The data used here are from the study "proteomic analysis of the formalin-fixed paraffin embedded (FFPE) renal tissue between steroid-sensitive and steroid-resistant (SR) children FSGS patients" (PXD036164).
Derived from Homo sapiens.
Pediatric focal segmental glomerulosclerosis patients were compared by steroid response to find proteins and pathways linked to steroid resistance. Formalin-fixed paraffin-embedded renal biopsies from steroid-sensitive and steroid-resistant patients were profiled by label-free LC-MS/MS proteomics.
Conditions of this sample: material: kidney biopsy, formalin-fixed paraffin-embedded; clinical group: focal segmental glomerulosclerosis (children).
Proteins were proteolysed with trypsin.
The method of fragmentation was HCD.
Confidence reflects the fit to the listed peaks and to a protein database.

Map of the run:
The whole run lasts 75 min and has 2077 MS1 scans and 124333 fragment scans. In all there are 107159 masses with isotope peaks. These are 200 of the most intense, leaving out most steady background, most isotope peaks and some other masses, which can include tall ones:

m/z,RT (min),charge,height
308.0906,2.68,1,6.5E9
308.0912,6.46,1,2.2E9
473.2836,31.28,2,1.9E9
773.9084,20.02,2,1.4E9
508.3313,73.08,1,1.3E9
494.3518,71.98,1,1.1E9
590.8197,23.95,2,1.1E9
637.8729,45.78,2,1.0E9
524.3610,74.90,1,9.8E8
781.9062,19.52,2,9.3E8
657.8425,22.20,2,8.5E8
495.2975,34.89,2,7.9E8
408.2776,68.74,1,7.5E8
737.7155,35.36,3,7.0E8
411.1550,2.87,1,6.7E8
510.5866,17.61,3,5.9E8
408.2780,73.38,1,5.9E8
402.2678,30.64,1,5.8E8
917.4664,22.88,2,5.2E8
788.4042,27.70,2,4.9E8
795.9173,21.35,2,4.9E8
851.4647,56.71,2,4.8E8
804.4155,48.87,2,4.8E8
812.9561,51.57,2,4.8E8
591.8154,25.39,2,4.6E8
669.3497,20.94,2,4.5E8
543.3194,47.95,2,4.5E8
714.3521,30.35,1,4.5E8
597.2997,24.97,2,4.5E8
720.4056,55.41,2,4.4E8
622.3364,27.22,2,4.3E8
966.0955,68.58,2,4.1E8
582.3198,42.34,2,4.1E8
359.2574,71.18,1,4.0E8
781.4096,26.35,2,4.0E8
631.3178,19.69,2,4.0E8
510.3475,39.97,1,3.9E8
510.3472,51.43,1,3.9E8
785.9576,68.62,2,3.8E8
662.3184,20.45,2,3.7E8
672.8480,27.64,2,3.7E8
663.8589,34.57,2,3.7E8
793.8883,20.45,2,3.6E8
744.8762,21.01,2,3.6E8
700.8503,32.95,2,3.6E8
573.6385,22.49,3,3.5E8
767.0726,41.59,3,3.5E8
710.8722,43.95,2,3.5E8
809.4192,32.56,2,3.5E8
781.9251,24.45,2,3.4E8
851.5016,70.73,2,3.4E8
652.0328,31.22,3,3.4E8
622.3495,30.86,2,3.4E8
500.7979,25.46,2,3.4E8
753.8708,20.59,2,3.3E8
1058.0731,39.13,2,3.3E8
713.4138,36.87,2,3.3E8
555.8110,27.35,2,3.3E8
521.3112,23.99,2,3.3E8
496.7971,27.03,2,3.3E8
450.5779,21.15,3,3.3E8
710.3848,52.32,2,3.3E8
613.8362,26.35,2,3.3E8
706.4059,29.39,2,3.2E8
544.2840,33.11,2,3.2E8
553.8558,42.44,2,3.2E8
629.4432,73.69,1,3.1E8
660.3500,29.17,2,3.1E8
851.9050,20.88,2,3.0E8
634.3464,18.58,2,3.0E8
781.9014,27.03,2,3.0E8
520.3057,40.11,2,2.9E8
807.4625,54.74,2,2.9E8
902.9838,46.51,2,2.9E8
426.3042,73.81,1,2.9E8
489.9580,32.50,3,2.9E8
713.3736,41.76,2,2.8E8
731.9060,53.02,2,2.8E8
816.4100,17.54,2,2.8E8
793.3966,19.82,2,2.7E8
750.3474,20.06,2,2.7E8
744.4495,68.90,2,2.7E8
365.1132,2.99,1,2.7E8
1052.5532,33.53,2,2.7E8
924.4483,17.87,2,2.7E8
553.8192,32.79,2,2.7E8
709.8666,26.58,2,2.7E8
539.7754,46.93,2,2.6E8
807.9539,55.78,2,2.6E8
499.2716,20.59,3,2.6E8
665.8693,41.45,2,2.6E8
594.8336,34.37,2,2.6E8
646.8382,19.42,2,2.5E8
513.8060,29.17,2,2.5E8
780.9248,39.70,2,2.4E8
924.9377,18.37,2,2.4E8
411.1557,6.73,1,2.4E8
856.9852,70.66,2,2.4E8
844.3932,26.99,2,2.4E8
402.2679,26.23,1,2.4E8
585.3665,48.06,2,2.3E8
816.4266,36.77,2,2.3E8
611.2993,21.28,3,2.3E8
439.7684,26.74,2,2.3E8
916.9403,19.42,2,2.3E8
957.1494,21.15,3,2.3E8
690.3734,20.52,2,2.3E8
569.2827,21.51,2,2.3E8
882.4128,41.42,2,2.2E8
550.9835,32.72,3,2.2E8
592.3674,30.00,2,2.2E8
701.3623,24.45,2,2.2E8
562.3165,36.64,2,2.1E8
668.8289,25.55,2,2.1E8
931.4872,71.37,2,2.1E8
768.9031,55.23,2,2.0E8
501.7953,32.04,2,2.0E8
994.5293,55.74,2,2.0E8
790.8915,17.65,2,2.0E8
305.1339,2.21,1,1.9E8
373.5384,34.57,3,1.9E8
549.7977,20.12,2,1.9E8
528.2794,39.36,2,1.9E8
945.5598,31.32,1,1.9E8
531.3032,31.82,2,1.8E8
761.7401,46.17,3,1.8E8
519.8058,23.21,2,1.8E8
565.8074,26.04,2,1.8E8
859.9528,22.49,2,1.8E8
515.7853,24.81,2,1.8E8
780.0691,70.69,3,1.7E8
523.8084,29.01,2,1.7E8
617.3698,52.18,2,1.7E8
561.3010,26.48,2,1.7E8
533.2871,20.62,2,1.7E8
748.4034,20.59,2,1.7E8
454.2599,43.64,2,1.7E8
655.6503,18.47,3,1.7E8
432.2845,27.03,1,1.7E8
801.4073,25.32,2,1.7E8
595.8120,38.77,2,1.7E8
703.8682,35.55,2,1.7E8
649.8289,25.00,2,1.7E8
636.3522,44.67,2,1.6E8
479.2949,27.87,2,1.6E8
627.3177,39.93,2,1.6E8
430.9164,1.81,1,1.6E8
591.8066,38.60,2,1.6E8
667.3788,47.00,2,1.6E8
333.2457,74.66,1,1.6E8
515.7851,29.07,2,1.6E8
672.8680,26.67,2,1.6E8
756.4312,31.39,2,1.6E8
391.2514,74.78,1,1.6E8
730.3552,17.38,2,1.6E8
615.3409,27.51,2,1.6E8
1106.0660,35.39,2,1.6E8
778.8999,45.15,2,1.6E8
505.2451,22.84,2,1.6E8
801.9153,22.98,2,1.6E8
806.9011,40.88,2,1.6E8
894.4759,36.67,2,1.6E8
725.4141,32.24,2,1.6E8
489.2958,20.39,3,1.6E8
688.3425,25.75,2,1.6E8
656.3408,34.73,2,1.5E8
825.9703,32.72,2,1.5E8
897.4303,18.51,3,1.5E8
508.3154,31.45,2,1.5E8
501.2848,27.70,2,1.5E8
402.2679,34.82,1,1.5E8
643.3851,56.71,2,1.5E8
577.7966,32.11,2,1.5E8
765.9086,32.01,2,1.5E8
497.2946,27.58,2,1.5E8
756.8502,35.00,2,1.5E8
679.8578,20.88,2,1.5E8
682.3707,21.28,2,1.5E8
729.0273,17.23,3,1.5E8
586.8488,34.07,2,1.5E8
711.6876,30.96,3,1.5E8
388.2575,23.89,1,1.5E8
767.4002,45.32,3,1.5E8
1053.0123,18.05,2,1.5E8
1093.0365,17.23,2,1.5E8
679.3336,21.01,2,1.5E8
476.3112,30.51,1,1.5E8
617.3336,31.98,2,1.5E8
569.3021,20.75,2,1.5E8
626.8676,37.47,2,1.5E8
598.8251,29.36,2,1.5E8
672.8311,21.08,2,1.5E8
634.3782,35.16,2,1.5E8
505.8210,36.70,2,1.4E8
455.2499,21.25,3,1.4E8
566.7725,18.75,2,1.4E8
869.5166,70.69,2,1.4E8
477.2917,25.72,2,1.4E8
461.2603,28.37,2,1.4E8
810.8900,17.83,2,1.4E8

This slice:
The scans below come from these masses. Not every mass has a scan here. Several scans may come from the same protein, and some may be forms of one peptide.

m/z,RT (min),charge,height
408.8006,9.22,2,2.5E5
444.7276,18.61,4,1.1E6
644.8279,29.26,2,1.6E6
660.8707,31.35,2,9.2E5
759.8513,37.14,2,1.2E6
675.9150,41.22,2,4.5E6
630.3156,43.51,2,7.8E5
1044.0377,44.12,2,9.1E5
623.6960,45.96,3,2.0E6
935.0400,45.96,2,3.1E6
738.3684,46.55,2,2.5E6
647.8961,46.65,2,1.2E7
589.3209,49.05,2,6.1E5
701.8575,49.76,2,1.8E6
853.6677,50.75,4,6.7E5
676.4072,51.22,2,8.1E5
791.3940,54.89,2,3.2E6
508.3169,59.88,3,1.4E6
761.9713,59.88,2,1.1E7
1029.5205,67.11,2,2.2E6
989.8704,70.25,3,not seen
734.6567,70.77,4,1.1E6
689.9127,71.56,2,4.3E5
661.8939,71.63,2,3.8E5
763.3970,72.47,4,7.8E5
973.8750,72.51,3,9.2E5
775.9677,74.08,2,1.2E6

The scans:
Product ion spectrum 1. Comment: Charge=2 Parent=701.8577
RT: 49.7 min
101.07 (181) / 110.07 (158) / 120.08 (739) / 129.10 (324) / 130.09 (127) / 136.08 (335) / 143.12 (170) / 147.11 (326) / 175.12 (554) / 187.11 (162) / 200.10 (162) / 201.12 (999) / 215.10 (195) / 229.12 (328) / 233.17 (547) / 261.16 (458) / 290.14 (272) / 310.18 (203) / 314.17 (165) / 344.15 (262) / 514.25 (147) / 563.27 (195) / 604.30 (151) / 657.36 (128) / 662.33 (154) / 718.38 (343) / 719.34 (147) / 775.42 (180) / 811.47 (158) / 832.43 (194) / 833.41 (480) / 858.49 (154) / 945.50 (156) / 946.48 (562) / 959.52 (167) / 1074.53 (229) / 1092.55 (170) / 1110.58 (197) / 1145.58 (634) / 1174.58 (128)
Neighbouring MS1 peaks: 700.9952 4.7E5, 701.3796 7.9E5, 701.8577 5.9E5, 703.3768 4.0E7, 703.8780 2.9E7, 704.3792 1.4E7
Match: DISEM[Oxidation]FLQIYK
Confidence: 90%
From: Mucin-1 (MUC1, P15941)
Peak labels:
- y1, 147.11
- y2, 310.18
- y6, 811.47
- y9, 1174.58
- b2, 229.12
- y1-H2O, 129.10
- y1-NH3, 130.09
- a2, 201.12
- imm. Q, 101.07
- imm. F, 120.08
- imm. Y, 136.08

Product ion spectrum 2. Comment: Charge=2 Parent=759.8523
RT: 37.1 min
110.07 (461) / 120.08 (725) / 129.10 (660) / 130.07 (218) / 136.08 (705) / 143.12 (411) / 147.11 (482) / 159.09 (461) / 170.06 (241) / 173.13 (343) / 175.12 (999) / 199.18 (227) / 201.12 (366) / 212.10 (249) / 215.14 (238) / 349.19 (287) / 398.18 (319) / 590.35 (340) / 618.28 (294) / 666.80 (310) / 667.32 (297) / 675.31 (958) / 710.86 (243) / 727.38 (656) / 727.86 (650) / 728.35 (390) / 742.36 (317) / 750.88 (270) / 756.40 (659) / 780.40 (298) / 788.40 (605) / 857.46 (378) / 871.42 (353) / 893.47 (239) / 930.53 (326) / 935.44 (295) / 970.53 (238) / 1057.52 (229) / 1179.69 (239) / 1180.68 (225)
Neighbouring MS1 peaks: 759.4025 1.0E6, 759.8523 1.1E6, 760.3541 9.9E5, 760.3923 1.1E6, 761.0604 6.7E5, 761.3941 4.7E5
Match: WPNWM[Oxidation]IGGPDSSR
Confidence: 99%
From: Amino acid transporter heavy chain SLC3A1 (SLC3A1, Q07837)
Peak labels:
- y1, 175.12
- y3, 349.19
- y6, 618.28
- y7, 675.31
- y8, 788.40
- y9, 935.44
- y12 2+, 666.80
- b3, 398.18
- y10-CH4SO, 1057.52
- GGP internal, 212.10
- imm. W, 159.09

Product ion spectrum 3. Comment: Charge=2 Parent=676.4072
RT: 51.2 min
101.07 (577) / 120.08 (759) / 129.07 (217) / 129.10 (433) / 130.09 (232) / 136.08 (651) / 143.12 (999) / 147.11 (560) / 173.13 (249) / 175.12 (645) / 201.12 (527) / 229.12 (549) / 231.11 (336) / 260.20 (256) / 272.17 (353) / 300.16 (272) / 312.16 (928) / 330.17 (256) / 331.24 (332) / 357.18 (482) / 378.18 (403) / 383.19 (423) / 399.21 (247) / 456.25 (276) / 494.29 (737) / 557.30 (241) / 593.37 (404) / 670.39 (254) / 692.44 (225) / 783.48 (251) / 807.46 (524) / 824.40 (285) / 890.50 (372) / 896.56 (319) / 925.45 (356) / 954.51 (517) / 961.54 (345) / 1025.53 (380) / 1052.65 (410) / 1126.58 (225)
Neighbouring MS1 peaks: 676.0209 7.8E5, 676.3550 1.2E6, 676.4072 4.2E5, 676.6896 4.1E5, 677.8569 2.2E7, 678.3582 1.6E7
Match: [Carbamidomethyl]-IEGVLLLGEPVR
Confidence: 50%
Other contenders: IE[Carbamidomethyl]GVLLLGEPVR (20%)
Same sequence; the site is what is uncertain.
From: Haloacid dehalogenase-like hydrolase domain-containing 5 (HDHD5, Q9BXW7), if the peptide is right
Peak labels (first sequence):
- y1, 175.12
- y5, 557.30
- y6, 670.39
- y7, 783.48
- y8, 896.56
- y10, 1052.65
- b2, 300.16
- b3, 357.18
- b4, 456.25
- a1, 143.12
- a2, 272.17
- GEPV internal, 383.19

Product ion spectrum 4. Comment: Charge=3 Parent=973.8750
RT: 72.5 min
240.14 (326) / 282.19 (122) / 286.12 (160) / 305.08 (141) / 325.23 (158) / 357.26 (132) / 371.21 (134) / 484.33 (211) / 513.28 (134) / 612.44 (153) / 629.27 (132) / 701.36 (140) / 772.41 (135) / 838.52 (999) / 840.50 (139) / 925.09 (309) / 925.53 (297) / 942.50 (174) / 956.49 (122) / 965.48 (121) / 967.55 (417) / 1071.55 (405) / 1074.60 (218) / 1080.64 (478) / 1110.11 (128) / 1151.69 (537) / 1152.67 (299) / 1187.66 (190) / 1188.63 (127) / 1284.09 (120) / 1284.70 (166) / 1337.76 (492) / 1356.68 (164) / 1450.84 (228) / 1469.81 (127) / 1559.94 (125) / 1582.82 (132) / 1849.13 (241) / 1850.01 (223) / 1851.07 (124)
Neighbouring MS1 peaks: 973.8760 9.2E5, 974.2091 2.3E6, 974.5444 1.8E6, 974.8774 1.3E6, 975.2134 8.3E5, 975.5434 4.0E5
Match: APALGGSFAGLEPMGLLWALEPEKPLVR
Confidence: 90%
From: Acyl-coenzyme A thioesterase 1 (ACOT1, Q86TX2) (or a close relative)
Peak labels:
- y4, 484.33
- y7, 838.52
- y8, 967.55
- y9, 1080.64
- y10, 1151.69
- y11, 1337.76
- y12, 1450.84
- y19 2+, 1074.60
- y20 2+, 1110.11
- b3, 240.14
- b8, 701.36
- b9, 772.41
- b11, 942.50
- b12, 1071.55
- b15, 1356.68
- b17, 1582.82

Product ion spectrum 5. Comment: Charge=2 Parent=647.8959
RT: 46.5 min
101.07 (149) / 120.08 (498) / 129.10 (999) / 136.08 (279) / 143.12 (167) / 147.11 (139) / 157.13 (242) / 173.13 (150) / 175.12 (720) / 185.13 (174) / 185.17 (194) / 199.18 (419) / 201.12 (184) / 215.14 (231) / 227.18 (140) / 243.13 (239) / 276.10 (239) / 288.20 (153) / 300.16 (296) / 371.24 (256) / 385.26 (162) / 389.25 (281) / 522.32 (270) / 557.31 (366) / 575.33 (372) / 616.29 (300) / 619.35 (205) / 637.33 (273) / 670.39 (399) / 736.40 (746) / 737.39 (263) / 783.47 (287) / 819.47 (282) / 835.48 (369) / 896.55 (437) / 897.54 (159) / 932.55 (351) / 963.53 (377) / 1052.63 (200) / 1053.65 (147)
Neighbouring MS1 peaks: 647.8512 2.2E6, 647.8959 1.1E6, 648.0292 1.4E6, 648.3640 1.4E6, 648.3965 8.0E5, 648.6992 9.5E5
Match: IEGVLLLGEPVR
Confidence: 99%
From: Haloacid dehalogenase-like hydrolase domain-containing 5 (HDHD5, Q9BXW7)
Peak labels:
- y1, 175.12
- y3, 371.24
- y5, 557.31
- y6, 670.39
- y7, 783.47
- y8, 896.55
- y10, 1052.63
- b2, 243.13
- b3, 300.16
- a2, 215.14
Apparently also in the isolation window: ALM[Oxidation]QVVDFLSR, charge 2, m/z 647.85; its peaks: b2 185.13, y5 637.33, y6 736.40, y7 835.48, y8 963.53

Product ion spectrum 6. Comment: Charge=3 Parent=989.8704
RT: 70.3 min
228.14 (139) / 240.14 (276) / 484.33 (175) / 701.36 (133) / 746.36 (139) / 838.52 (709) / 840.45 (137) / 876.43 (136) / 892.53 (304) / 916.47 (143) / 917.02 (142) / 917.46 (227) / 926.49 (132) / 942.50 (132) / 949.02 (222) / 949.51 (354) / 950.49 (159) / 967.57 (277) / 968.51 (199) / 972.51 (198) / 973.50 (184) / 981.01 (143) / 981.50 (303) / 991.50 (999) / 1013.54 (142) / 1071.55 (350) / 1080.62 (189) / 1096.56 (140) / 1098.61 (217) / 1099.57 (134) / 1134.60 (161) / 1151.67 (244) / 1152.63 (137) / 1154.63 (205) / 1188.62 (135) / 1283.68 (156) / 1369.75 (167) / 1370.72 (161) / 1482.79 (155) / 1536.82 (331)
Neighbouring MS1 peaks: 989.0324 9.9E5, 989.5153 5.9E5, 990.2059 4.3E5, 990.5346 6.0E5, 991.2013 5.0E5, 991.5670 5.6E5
Match: APALGGSFAGLEPM[Oxidation]GLLW[Dioxidation]ALEPEKPLVR
Confidence: 30%
Other contenders: APALGGSFAGLEP[Oxidation]MGLLW[Dioxidation]ALEPEKPLVR (10%)
Same sequence; the site is what is uncertain.
From: Acyl-coenzyme A thioesterase 1 (ACOT1, Q86TX2) (or a close relative), if the peptide is right
Peak labels (first sequence):
- y7, 838.52
- y8, 967.57
- y9, 1080.62
- y10, 1151.67
- y11, 1369.75
- y16 2+, 949.02
- y17 2+, 1013.54
- y19 2+, 1098.61
- b3, 240.14
- b8, 701.36
- b11, 942.50
- b12, 1071.55
- y16-CH4SO 2+, 917.02
- LGG internal, 228.14
- PM[Oxidation]GLLW[Dioxidation] internal, 746.36

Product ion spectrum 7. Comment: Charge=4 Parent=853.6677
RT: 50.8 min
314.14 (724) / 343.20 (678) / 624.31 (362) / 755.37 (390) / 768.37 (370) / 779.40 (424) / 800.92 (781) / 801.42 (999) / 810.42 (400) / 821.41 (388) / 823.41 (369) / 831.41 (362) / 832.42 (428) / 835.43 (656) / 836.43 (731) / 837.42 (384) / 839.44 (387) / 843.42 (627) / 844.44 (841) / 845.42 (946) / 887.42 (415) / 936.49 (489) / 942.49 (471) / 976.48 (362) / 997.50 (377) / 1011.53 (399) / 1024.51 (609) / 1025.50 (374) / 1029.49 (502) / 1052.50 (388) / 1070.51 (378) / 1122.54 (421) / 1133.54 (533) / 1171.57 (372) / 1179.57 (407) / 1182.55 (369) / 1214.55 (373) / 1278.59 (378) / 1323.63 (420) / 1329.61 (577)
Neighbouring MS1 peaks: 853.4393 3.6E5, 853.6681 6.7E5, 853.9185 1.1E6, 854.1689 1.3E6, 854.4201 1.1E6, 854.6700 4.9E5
Match: TQIPDTVTQYSELYHDFTTTQVGM[Oxidation]HDIVR
Confidence: 90%
From: Amino acid transporter heavy chain SLC3A1 (SLC3A1, Q07837)
Peak labels:
- y7, 843.42
- y8, 942.49
- y10, 1171.57
- y20 2+, 1214.55
- y21 2+, 1278.59
- b3, 343.20
- b18 2+, 1070.51
- y6-H2O, 768.37

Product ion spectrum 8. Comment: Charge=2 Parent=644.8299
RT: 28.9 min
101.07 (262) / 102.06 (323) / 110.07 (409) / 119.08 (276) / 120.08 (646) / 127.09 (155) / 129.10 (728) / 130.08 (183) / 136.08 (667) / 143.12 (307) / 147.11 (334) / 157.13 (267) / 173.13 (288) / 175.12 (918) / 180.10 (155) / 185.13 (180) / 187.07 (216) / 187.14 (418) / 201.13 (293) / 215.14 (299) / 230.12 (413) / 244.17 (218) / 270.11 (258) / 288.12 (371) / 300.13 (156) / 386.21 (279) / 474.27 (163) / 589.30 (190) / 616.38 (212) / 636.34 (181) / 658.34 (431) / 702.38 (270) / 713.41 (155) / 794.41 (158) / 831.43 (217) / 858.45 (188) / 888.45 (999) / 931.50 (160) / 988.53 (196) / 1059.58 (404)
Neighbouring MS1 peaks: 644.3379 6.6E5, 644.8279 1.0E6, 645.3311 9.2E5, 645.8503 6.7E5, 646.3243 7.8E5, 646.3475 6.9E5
Match: ADTLGELDLE[Carbamidomethyl]R
Confidence: 70%
From: Acyl-coenzyme A thioesterase 1 (ACOT1, Q86TX2) (or a close relative), if the peptide is right
Peak labels:
- y1, 175.12
- y3, 474.27
- y4, 589.30
- y5, 702.38
- y6, 831.43
- y7, 888.45
- b2, 187.07
- b3, 288.12
- b3-H2O, 270.11
- imm. E, 102.06

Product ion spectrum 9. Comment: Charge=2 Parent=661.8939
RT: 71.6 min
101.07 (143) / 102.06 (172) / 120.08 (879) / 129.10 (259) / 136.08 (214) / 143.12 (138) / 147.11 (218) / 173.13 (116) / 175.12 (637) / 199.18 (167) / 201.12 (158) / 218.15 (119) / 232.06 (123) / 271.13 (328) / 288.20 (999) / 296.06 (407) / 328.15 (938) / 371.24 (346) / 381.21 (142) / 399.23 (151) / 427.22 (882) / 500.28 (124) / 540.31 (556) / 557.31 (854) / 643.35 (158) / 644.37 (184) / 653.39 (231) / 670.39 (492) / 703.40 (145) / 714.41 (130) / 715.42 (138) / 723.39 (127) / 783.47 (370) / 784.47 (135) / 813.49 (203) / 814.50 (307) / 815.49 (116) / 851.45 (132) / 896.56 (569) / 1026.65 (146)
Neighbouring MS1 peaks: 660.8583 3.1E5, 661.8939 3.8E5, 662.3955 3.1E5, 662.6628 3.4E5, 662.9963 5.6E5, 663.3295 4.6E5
Against scan 5, the neutral mass is about 28.00 Da heavier. Shared peaks include that scan's y1, y3, y5, y6, y7 and y8. Shifted by that mass: scan 5's b2 to 271.13, b3 to 328.15.
Match: [Formyl]-IEGVLLLGEPVR
Confidence: 90%
From: Haloacid dehalogenase-like hydrolase domain-containing 5 (HDHD5, Q9BXW7)
Peak labels:
- y1, 175.12
- y3, 371.24
- y4, 500.28
- y5, 557.31
- y6, 670.39
- y7, 783.47
- y8, 896.56
- b2, 271.13
- b3, 328.15
- b4, 427.22
- b5, 540.31
- b6, 653.39
- a4, 399.23
- imm. E, 102.06

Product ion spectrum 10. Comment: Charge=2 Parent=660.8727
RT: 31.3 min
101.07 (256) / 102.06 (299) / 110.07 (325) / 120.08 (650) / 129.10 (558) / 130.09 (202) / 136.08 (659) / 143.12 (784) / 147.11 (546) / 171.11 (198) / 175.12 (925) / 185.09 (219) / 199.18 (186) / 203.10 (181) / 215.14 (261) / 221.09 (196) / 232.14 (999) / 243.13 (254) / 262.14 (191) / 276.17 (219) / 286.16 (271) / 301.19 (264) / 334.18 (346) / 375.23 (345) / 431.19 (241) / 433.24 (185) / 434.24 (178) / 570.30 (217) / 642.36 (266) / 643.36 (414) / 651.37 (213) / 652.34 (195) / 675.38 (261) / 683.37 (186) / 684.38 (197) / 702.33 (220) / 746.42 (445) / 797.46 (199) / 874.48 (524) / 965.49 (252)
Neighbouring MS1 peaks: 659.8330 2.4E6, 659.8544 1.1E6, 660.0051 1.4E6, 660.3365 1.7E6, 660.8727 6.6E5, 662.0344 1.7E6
Match: YGLIQAAAVATSR
Confidence: 99%
From: Plexin-B1 (PLXNB1, O43157)
Peak labels:
- y1, 175.12
- y4, 434.24
- y7, 675.38
- y8, 746.42
- y9, 874.48
- b2, 221.09
- b3, 334.18
- imm. Q, 101.07
- imm. Y, 136.08

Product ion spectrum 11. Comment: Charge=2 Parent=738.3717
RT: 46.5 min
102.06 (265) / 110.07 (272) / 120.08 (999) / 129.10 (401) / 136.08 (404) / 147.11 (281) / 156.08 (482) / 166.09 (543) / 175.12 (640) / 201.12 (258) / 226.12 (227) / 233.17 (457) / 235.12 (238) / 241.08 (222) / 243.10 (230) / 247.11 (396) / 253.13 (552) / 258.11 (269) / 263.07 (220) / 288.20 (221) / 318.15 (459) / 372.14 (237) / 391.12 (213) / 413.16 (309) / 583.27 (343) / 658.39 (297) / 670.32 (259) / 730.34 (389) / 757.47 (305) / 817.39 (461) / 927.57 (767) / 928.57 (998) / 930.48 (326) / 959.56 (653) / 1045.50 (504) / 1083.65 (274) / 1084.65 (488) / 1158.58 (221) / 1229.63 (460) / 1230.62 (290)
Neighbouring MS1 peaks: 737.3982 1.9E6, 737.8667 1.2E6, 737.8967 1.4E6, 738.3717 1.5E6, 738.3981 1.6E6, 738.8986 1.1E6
Match: VM[Oxidation]ALDIFSSYTGR
Confidence: 99%
From: Multiple PDZ domain protein (MPDZ, O75970)
Peak labels:
- y1, 175.12
- y5, 583.27
- y6, 670.32
- y7, 817.39
- y8, 930.48
- y9, 1045.50
- y10, 1158.58
- y11, 1229.63
- b2, 247.11
- b3, 318.15
- imm. F, 120.08
- imm. Y, 136.08

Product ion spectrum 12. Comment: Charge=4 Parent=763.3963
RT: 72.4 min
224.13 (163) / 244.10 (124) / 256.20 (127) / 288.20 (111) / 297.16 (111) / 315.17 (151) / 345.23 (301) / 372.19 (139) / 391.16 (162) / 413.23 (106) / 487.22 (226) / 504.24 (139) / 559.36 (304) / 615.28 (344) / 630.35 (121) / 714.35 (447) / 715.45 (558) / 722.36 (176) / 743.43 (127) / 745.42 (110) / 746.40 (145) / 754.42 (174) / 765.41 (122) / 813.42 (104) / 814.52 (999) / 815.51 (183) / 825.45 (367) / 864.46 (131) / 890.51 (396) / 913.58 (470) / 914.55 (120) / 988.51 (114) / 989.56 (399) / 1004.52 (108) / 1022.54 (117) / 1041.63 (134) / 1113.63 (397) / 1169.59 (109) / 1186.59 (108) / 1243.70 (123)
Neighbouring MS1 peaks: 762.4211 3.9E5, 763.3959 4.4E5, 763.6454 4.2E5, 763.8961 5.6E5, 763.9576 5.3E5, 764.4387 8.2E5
Match: GTLFLPPEPGPFPGIVDM[Oxidation]FGTGGGLLEYR
Confidence: 60%
From: Acyl-coenzyme A thioesterase 1 (ACOT1, Q86TX2) (or a close relative), if the peptide is right
Peak labels:
- y8, 864.46
- y10, 1022.54
- y11, 1169.59
- y10-H2O, 1004.52
- y15-H2O 2+, 813.42

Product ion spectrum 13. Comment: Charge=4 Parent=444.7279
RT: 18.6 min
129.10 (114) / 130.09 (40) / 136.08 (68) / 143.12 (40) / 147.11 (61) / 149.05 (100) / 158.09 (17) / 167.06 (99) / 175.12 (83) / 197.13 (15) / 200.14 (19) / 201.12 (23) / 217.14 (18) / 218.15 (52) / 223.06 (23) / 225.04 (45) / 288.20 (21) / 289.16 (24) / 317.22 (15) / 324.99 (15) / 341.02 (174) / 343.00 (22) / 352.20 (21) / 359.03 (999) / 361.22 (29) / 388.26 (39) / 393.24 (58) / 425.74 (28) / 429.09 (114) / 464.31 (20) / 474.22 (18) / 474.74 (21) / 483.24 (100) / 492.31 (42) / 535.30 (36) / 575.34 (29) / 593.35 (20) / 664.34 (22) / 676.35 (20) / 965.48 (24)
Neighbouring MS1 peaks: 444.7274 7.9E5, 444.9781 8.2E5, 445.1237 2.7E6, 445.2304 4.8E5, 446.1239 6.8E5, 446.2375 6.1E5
Match: RVHVTQEDFEM[Oxidation]AVAK
Confidence: 99%
From: 26S proteasome regulatory subunit 8 (PSMC5, P62195)
Peak labels:
- y1, 147.11
- y2, 218.15
- y3, 317.22
- y4, 388.26
- y5, 535.30
- y6, 664.34
- b3, 393.24
- b4, 492.31
- b5, 593.35
- b6 2+, 361.22
- b7 2+, 425.74
- b8, 965.48
- b8 2+, 483.24
- y1-H2O, 129.10
- y1-NH3, 130.09
- y2-H2O, 200.14
- y2-NH3, 201.12
- b5-H2O, 575.34
- b6-H2O 2+, 352.20
- b8-NH3 2+, 474.74

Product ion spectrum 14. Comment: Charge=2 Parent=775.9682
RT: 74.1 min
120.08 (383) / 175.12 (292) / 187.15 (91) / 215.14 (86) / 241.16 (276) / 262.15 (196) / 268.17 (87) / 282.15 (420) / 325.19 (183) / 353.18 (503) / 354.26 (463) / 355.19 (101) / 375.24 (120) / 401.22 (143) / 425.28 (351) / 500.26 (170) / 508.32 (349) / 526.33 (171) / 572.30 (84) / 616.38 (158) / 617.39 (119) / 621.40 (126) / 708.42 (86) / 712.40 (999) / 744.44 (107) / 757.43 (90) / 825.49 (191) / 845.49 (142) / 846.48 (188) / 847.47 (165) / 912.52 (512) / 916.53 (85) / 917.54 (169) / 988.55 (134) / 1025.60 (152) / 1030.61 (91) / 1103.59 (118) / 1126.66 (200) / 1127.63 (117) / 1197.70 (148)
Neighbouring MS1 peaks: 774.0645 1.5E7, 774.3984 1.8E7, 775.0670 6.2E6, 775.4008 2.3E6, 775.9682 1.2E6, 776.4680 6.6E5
Match: [Formyl]-VLLATLSIPITPER
Confidence: 90%
From: Eukaryotic translation initiation factor 3 subunit A (EIF3A, Q14152)
Peak labels:
- y1, 175.12
- y3, 401.22
- y6, 712.40
- y7, 825.49
- y8, 912.52
- y9, 1025.60
- y10, 1126.66
- y11, 1197.70
- b2, 241.16
- b4, 425.28
- b5, 526.33
- b5-H2O, 508.32
- b6-H2O, 621.40
- b7-H2O, 708.42
- TL-CO internal, 187.15
- TL internal, 215.14

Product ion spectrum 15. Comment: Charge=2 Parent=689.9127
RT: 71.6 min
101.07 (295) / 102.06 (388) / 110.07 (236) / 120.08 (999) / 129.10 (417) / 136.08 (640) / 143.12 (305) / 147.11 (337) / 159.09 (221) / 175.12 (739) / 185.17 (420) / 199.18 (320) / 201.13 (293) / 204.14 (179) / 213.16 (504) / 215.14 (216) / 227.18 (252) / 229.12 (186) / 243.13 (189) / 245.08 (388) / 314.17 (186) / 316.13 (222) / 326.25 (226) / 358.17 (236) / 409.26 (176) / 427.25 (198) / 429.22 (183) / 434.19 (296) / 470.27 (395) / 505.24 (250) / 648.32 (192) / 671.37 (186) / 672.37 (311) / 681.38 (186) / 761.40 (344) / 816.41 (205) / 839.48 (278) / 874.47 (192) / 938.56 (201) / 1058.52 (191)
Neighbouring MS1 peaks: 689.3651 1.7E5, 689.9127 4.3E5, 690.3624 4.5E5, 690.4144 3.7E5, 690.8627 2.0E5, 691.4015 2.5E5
Match: [Formyl]-LATLLGLQAPPTR
Confidence: 40%
From: Eukaryotic translation initiation factor 3 subunit A (EIF3A, Q14152), if the peptide is right
Peak labels:
- y1, 175.12
- y4, 470.27
- y8, 839.48
- b3, 314.17
- b4, 427.25
- prec-NH3 2+, 681.38
- imm. Q, 101.07

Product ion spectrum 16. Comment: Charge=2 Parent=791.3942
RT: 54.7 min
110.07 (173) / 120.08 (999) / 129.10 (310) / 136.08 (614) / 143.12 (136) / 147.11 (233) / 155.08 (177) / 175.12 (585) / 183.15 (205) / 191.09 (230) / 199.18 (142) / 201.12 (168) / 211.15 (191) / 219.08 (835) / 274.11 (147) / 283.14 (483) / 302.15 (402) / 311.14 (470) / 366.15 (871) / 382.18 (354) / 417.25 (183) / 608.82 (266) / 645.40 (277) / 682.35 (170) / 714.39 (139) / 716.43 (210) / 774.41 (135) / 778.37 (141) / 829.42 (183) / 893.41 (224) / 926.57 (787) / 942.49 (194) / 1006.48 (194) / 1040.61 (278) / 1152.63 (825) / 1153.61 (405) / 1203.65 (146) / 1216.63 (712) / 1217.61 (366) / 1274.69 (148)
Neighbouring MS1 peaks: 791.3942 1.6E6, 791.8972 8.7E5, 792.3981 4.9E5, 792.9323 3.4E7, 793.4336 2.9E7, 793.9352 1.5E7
Match: M[Oxidation]AFPLLDM[Oxidation]VDLER
Confidence: 99%
From: Haloacid dehalogenase-like hydrolase domain-containing 5 (HDHD5, Q9BXW7)
Peak labels:
- y1, 175.12
- y3, 417.25
- y6, 778.37
- y7, 893.41
- y8, 1006.48
- y10, 1216.63
- y10 2+, 608.82
- y11 2+, 682.35
- b2, 219.08
- b3, 366.15
- y8-CH4SO, 942.49
- y10-CH4SO, 1152.63
- b2-CH4SO, 155.08
- b3-CH4SO, 302.15
- a2, 191.09
- imm. F, 120.08

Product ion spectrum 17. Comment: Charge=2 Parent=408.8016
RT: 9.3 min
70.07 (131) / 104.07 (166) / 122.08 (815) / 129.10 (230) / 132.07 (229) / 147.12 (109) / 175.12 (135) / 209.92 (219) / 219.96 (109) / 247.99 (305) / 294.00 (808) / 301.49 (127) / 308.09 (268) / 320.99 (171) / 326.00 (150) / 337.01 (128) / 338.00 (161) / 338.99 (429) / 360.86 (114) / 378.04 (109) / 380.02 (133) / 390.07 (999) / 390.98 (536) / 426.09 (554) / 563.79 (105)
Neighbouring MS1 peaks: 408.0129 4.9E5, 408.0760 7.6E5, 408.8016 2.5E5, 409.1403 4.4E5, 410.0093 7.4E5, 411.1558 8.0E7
Match: unknown

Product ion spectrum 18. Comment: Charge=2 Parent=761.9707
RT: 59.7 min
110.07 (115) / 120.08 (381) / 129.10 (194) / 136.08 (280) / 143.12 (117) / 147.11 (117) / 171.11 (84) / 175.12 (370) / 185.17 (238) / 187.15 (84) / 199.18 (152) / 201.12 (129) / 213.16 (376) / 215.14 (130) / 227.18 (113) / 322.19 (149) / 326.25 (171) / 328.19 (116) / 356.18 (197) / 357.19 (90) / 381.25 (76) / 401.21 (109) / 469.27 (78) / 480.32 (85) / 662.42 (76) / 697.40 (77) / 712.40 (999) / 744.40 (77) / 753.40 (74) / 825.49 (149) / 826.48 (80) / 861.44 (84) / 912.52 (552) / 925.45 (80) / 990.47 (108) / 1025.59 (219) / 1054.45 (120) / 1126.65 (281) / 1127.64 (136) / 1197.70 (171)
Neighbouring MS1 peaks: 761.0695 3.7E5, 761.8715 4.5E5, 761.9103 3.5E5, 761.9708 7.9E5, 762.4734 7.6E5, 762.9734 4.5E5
Compared with scan 14, this peptide measures about 28.00 Da lighter. The peaks in common include scan 14's y1, y3, y6, y7, y8, y9, y10 and y11. Shifted by that mass: that scan's b2 to 213.16.
Match: VLLATLSIPITPER
Confidence: 99%
From: Eukaryotic translation initiation factor 3 subunit A (EIF3A, Q14152)
Peak labels:
- y1, 175.12
- y3, 401.21
- y6, 712.40
- y7, 825.49
- y8, 912.52
- y9, 1025.59
- y10, 1126.65
- y11, 1197.70
- b2, 213.16
- b3, 326.25
- b5-H2O, 480.32
- a2, 185.17
- TL-CO internal, 187.15
- LL-CO internal, 199.18
- LS internal, 201.12
- TL internal, 215.14
- LL internal, 227.18

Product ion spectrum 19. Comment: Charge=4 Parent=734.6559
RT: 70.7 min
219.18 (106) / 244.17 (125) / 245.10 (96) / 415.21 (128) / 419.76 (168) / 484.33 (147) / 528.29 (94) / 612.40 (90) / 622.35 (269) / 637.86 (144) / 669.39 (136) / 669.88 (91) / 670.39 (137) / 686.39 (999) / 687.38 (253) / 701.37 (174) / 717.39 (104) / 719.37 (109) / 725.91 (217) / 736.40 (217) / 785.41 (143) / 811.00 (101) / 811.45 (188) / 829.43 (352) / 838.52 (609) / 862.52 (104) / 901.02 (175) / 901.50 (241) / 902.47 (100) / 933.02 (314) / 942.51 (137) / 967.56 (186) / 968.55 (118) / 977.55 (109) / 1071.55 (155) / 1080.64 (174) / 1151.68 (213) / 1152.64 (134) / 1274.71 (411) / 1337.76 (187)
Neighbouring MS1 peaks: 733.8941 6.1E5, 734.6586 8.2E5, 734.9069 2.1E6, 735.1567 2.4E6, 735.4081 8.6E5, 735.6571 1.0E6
Against scan 4, this peptide measures about 15.99 Da heavier. Shared peaks include that scan's b11, b12, y4, y7, y8, y9, y10 and y11.
Match: APALGGSFAGLEPM[Oxidation]GLLWALEPEKPLVR
Confidence: 90%
From: Acyl-coenzyme A thioesterase 1 (ACOT1, Q86TX2) (or a close relative)
Peak labels:
- y4, 484.33
- y7, 838.52
- y7 2+, 419.76
- y8, 967.56
- y9, 1080.64
- y10, 1151.68
- y11, 1337.76
- y11 2+, 669.39
- y16 2+, 933.02
- y16 3+, 622.35
- b8, 701.37
- b10, 829.43
- b11, 942.51
- b12, 1071.55
- y16-CH4SO 2+, 901.02
- PM[Oxidation] internal, 245.10
- PM[Oxidation]GLL internal, 528.29

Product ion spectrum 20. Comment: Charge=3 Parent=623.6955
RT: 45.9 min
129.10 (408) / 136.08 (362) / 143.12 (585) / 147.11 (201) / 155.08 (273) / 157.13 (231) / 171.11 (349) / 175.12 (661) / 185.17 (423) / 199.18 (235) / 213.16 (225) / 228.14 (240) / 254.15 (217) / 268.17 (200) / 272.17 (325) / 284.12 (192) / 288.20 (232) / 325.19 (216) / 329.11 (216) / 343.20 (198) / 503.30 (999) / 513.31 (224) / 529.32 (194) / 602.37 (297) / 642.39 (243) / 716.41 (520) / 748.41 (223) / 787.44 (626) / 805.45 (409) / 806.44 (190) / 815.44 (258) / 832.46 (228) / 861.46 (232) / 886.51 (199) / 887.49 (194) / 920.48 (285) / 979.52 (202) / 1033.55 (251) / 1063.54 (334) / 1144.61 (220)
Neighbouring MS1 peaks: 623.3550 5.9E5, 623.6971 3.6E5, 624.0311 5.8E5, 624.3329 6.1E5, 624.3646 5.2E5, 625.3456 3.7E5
Match: GITAAVVINGSVANVGGTLR
Confidence: 99%
From: Acyl-coenzyme A thioesterase 1 (ACOT1, Q86TX2)
Peak labels:
- y1, 175.12
- y2, 288.20
- y5, 503.30
- y6, 602.37
- y7, 716.41
- y8, 787.44
- y9, 886.51
- y12, 1144.61
- b2, 171.11
- b4, 343.20
- b6, 513.31
- b3-H2O, 254.15
- b4-H2O, 325.19
- a2, 143.12
- VI-CO internal, 185.17
- VI internal, 213.16
- IN internal, 228.14

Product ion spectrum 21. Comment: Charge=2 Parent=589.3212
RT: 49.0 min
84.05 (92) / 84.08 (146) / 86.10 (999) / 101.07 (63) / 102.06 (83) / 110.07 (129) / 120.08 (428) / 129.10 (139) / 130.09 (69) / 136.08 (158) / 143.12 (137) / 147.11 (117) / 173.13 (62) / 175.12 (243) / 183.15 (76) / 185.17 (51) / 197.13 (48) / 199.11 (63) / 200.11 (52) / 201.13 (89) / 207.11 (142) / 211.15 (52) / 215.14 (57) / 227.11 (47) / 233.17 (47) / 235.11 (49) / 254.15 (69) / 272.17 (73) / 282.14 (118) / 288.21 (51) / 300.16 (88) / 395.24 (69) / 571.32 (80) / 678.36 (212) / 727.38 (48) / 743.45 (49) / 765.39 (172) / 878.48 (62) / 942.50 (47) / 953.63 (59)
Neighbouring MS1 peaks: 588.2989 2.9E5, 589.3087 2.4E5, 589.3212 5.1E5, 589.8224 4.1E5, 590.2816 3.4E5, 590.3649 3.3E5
Match: [Formyl]-LGTLSPAFSTR
Confidence: 85%
From: Staphylococcal nuclease domain-containing protein 1 (SND1, Q7KZF4)
Peak labels:
- y1, 175.12
- y6, 678.36
- y7, 765.39
- y8, 878.48
- b2, 199.11
- b3, 300.16
- b4-H2O, 395.24
- LS-CO internal, 173.13
- TL-H2O internal, 197.13
- LS internal, 201.13
- TL internal, 215.14
- imm. L/I, 86.10
- imm. F, 120.08

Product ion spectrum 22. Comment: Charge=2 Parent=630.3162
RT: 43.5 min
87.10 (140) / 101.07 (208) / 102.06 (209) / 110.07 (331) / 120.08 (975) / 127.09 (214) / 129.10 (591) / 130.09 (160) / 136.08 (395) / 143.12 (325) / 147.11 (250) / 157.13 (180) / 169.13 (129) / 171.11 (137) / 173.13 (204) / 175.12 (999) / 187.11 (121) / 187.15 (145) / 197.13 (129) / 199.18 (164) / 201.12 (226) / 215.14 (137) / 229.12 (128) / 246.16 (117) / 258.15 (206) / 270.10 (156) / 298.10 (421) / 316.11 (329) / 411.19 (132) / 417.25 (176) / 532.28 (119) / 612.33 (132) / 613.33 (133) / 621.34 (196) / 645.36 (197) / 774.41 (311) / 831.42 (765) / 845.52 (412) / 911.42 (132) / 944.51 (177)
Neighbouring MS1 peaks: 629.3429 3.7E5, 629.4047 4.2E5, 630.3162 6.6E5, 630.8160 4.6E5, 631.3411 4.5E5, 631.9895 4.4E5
Match: [Formyl]-ADTLGELDLER
Confidence: 85%
From: Acyl-coenzyme A thioesterase 1 (ACOT1, Q86TX2) (or a close relative)
Peak labels:
- y1, 175.12
- y3, 417.25
- y4, 532.28
- y5, 645.36
- y6, 774.41
- y7, 831.42
- y8, 944.51
- b3, 316.11
- b3-H2O, 298.10
- b4-H2O, 411.19
- imm. E, 102.06

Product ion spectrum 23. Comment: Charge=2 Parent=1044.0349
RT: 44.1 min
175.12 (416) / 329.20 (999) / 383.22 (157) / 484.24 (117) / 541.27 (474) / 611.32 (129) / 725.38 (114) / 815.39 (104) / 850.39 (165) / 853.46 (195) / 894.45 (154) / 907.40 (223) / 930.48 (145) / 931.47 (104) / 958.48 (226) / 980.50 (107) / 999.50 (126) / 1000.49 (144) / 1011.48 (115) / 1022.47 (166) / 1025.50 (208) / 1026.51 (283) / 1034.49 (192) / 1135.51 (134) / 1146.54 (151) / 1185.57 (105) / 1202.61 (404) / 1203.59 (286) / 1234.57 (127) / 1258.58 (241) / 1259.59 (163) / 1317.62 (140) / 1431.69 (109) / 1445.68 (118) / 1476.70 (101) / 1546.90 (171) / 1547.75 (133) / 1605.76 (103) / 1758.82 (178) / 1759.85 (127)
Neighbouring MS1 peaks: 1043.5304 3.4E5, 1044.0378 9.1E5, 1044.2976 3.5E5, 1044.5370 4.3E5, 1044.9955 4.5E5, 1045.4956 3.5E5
Match: TPLAVELEVLDGH[Carbamidomethyl]DPDPGR
Confidence: 60%
Other contenders: TPLAVELEVLDGHD[Carbamidomethyl]PDPGR (10%)
Same sequence; the site is what is uncertain.
From: Acyl-coenzyme A thioesterase 1 (ACOT1, Q86TX2) (or a close relative), if the peptide is right
Peak labels (first sequence):
- y1, 175.12
- y3, 329.20
- y5, 541.27
- y7, 850.39
- y8, 907.40
- y10, 1135.51
- y11, 1234.57
- y13, 1476.70
- y14, 1605.76
- b4, 383.22
- b8, 853.46
- y16-NH3, 1758.82

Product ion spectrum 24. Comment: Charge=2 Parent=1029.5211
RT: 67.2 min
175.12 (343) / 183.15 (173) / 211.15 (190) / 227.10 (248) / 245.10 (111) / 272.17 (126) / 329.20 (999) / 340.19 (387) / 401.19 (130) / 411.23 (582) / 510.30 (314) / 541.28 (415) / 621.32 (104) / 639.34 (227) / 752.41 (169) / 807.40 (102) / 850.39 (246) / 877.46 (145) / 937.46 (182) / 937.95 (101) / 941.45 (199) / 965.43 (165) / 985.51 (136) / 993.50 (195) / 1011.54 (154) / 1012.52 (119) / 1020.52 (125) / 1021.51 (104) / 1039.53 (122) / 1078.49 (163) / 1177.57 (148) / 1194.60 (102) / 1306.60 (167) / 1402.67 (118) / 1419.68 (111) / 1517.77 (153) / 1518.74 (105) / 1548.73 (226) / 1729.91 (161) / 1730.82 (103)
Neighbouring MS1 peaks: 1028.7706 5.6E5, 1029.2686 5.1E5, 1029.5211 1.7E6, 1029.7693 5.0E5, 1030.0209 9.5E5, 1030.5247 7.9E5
Match: [Formyl]-TPLAVELEVLDGHDPDPGR
Confidence: 90%
From: Acyl-coenzyme A thioesterase 1 (ACOT1, Q86TX2) (or a close relative)
Peak labels:
- y1, 175.12
- y3, 329.20
- y5, 541.28
- y8, 850.39
- y10, 1078.49
- y11, 1177.57
- y12, 1306.60
- y13, 1419.68
- y14, 1548.73
- b2, 227.10
- b3, 340.19
- b4, 411.23
- b5, 510.30
- b6, 639.34
- b7, 752.41
- b14, 1517.77
- y13-NH3, 1402.67
- b6-H2O, 621.32
- prec-H2O 2+, 1020.52
- PL-CO internal, 183.15
- PL internal, 211.15

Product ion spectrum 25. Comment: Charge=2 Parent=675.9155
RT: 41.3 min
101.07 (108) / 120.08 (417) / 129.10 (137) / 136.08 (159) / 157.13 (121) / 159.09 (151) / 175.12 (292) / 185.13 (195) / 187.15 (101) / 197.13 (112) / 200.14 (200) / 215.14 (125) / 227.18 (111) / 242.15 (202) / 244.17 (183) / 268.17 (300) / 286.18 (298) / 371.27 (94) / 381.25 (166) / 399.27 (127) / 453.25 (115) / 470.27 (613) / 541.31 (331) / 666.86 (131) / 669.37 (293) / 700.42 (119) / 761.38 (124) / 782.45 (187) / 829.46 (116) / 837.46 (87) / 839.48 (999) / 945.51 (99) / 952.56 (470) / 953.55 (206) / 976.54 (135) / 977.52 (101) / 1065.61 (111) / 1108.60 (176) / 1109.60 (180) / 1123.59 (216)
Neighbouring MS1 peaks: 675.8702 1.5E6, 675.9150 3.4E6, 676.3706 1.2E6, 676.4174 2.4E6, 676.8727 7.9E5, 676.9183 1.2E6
Match: LATLLGLQAPPTR
Confidence: 99%
From: Eukaryotic translation initiation factor 3 subunit A (EIF3A, Q14152)
Peak labels:
- y1, 175.12
- y4, 470.27
- y5, 541.31
- y6, 669.37
- y7, 782.45
- y8, 839.48
- y9, 952.56
- b2, 185.13
- b3, 286.18
- b4, 399.27
- y4-NH3, 453.25
- b3-H2O, 268.17
- b4-H2O, 381.25
- a2, 157.13
- a4, 371.27
- TL-CO internal, 187.15
- TL-H2O internal, 197.13
- TL internal, 215.14
- LL internal, 227.18
- LQ internal, 242.15
- imm. Q, 101.07

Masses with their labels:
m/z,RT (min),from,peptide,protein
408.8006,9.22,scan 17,unassigned,-
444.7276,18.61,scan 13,RVHVTQEDFEM[Oxidation]AVAK,PSMC5
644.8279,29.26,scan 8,ADTLGELDLE[Carbamidomethyl]R (uncertain),"ACOT1 (or a close relative), if the peptide is right"
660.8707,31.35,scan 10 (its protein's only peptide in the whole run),YGLIQAAAVATSR,PLXNB1 (rests on one peptide)
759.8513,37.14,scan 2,WPNWM[Oxidation]IGGPDSSR,SLC3A1
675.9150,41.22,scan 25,LATLLGLQAPPTR,EIF3A
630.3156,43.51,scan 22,[Formyl]-ADTLGELDLER,ACOT1 (or a close relative)
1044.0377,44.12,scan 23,TPLAVELEVLDGH[Carbamidomethyl]DPDPGR (uncertain),"ACOT1 (or a close relative), if the peptide is right"
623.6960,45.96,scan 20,GITAAVVINGSVANVGGTLR,ACOT1
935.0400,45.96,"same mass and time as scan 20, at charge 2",GITAAVVINGSVANVGGTLR,ACOT1
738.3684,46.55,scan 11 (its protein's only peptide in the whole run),VM[Oxidation]ALDIFSSYTGR,MPDZ (rests on one peptide)
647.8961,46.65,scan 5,IEGVLLLGEPVR,HDHD5
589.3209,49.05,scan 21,[Formyl]-LGTLSPAFSTR,SND1
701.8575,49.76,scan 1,DISEM[Oxidation]FLQIYK,MUC1
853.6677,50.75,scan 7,TQIPDTVTQYSELYHDFTTTQVGM[Oxidation]HDIVR,SLC3A1
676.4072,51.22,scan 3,[Carbamidomethyl]-IEGVLLLGEPVR (uncertain),"HDHD5, if the peptide is right"
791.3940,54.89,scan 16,M[Oxidation]AFPLLDM[Oxidation]VDLER,HDHD5
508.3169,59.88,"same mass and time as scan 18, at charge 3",VLLATLSIPITPER,EIF3A
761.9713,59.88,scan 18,VLLATLSIPITPER,EIF3A
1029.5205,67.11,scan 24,[Formyl]-TPLAVELEVLDGHDPDPGR,ACOT1 (or a close relative)
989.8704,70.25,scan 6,APALGGSFAGLEPM[Oxidation]GLLW[Dioxidation]ALEPEKPLVR (only a guess),"ACOT1 (or a close relative), if the peptide is right"
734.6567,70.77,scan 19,APALGGSFAGLEPM[Oxidation]GLLWALEPEKPLVR,ACOT1 (or a close relative)
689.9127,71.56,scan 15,[Formyl]-LATLLGLQAPPTR (only a guess),"EIF3A, if the peptide is right"
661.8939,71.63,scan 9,[Formyl]-IEGVLLLGEPVR,HDHD5
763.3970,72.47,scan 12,GTLFLPPEPGPFPGIVDM[Oxidation]FGTGGGLLEYR (uncertain),"ACOT1 (or a close relative), if the peptide is right"
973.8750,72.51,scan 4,APALGGSFAGLEPMGLLWALEPEKPLVR,ACOT1 (or a close relative)
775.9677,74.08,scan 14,[Formyl]-VLLATLSIPITPER,EIF3A

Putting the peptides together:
- Scans 2 and 7: 2 peptides of Amino acid transporter heavy chain SLC3A1 (SLC3A1, Q07837). These scans cover residues 334-362 and 440-452 of its 685 residues.
- Scans 4, 19, 20, 22 and 24: 4 peptides of Acyl-coenzyme A thioesterase 1 (ACOT1, Q86TX2). These scans cover residues 54-92, 100-118 and 247-266 of its 421 residues. 3 of the peptides could also come from a close relative. Scans 6, 8, 12 and 23 may belong here too.
- Scans 5, 9 and 16: 2 peptides of Haloacid dehalogenase-like hydrolase domain-containing 5 (HDHD5, Q9BXW7). These scans cover residues 162-174 and 189-200 of its 423 residues. Scan 3 may belong here too.
- Scans 14, 18 and 25: 2 peptides of Eukaryotic translation initiation factor 3 subunit A (EIF3A, Q14152). These scans cover residues 322-335 and 355-367 of its 1382 residues. Scan 15 may belong here too.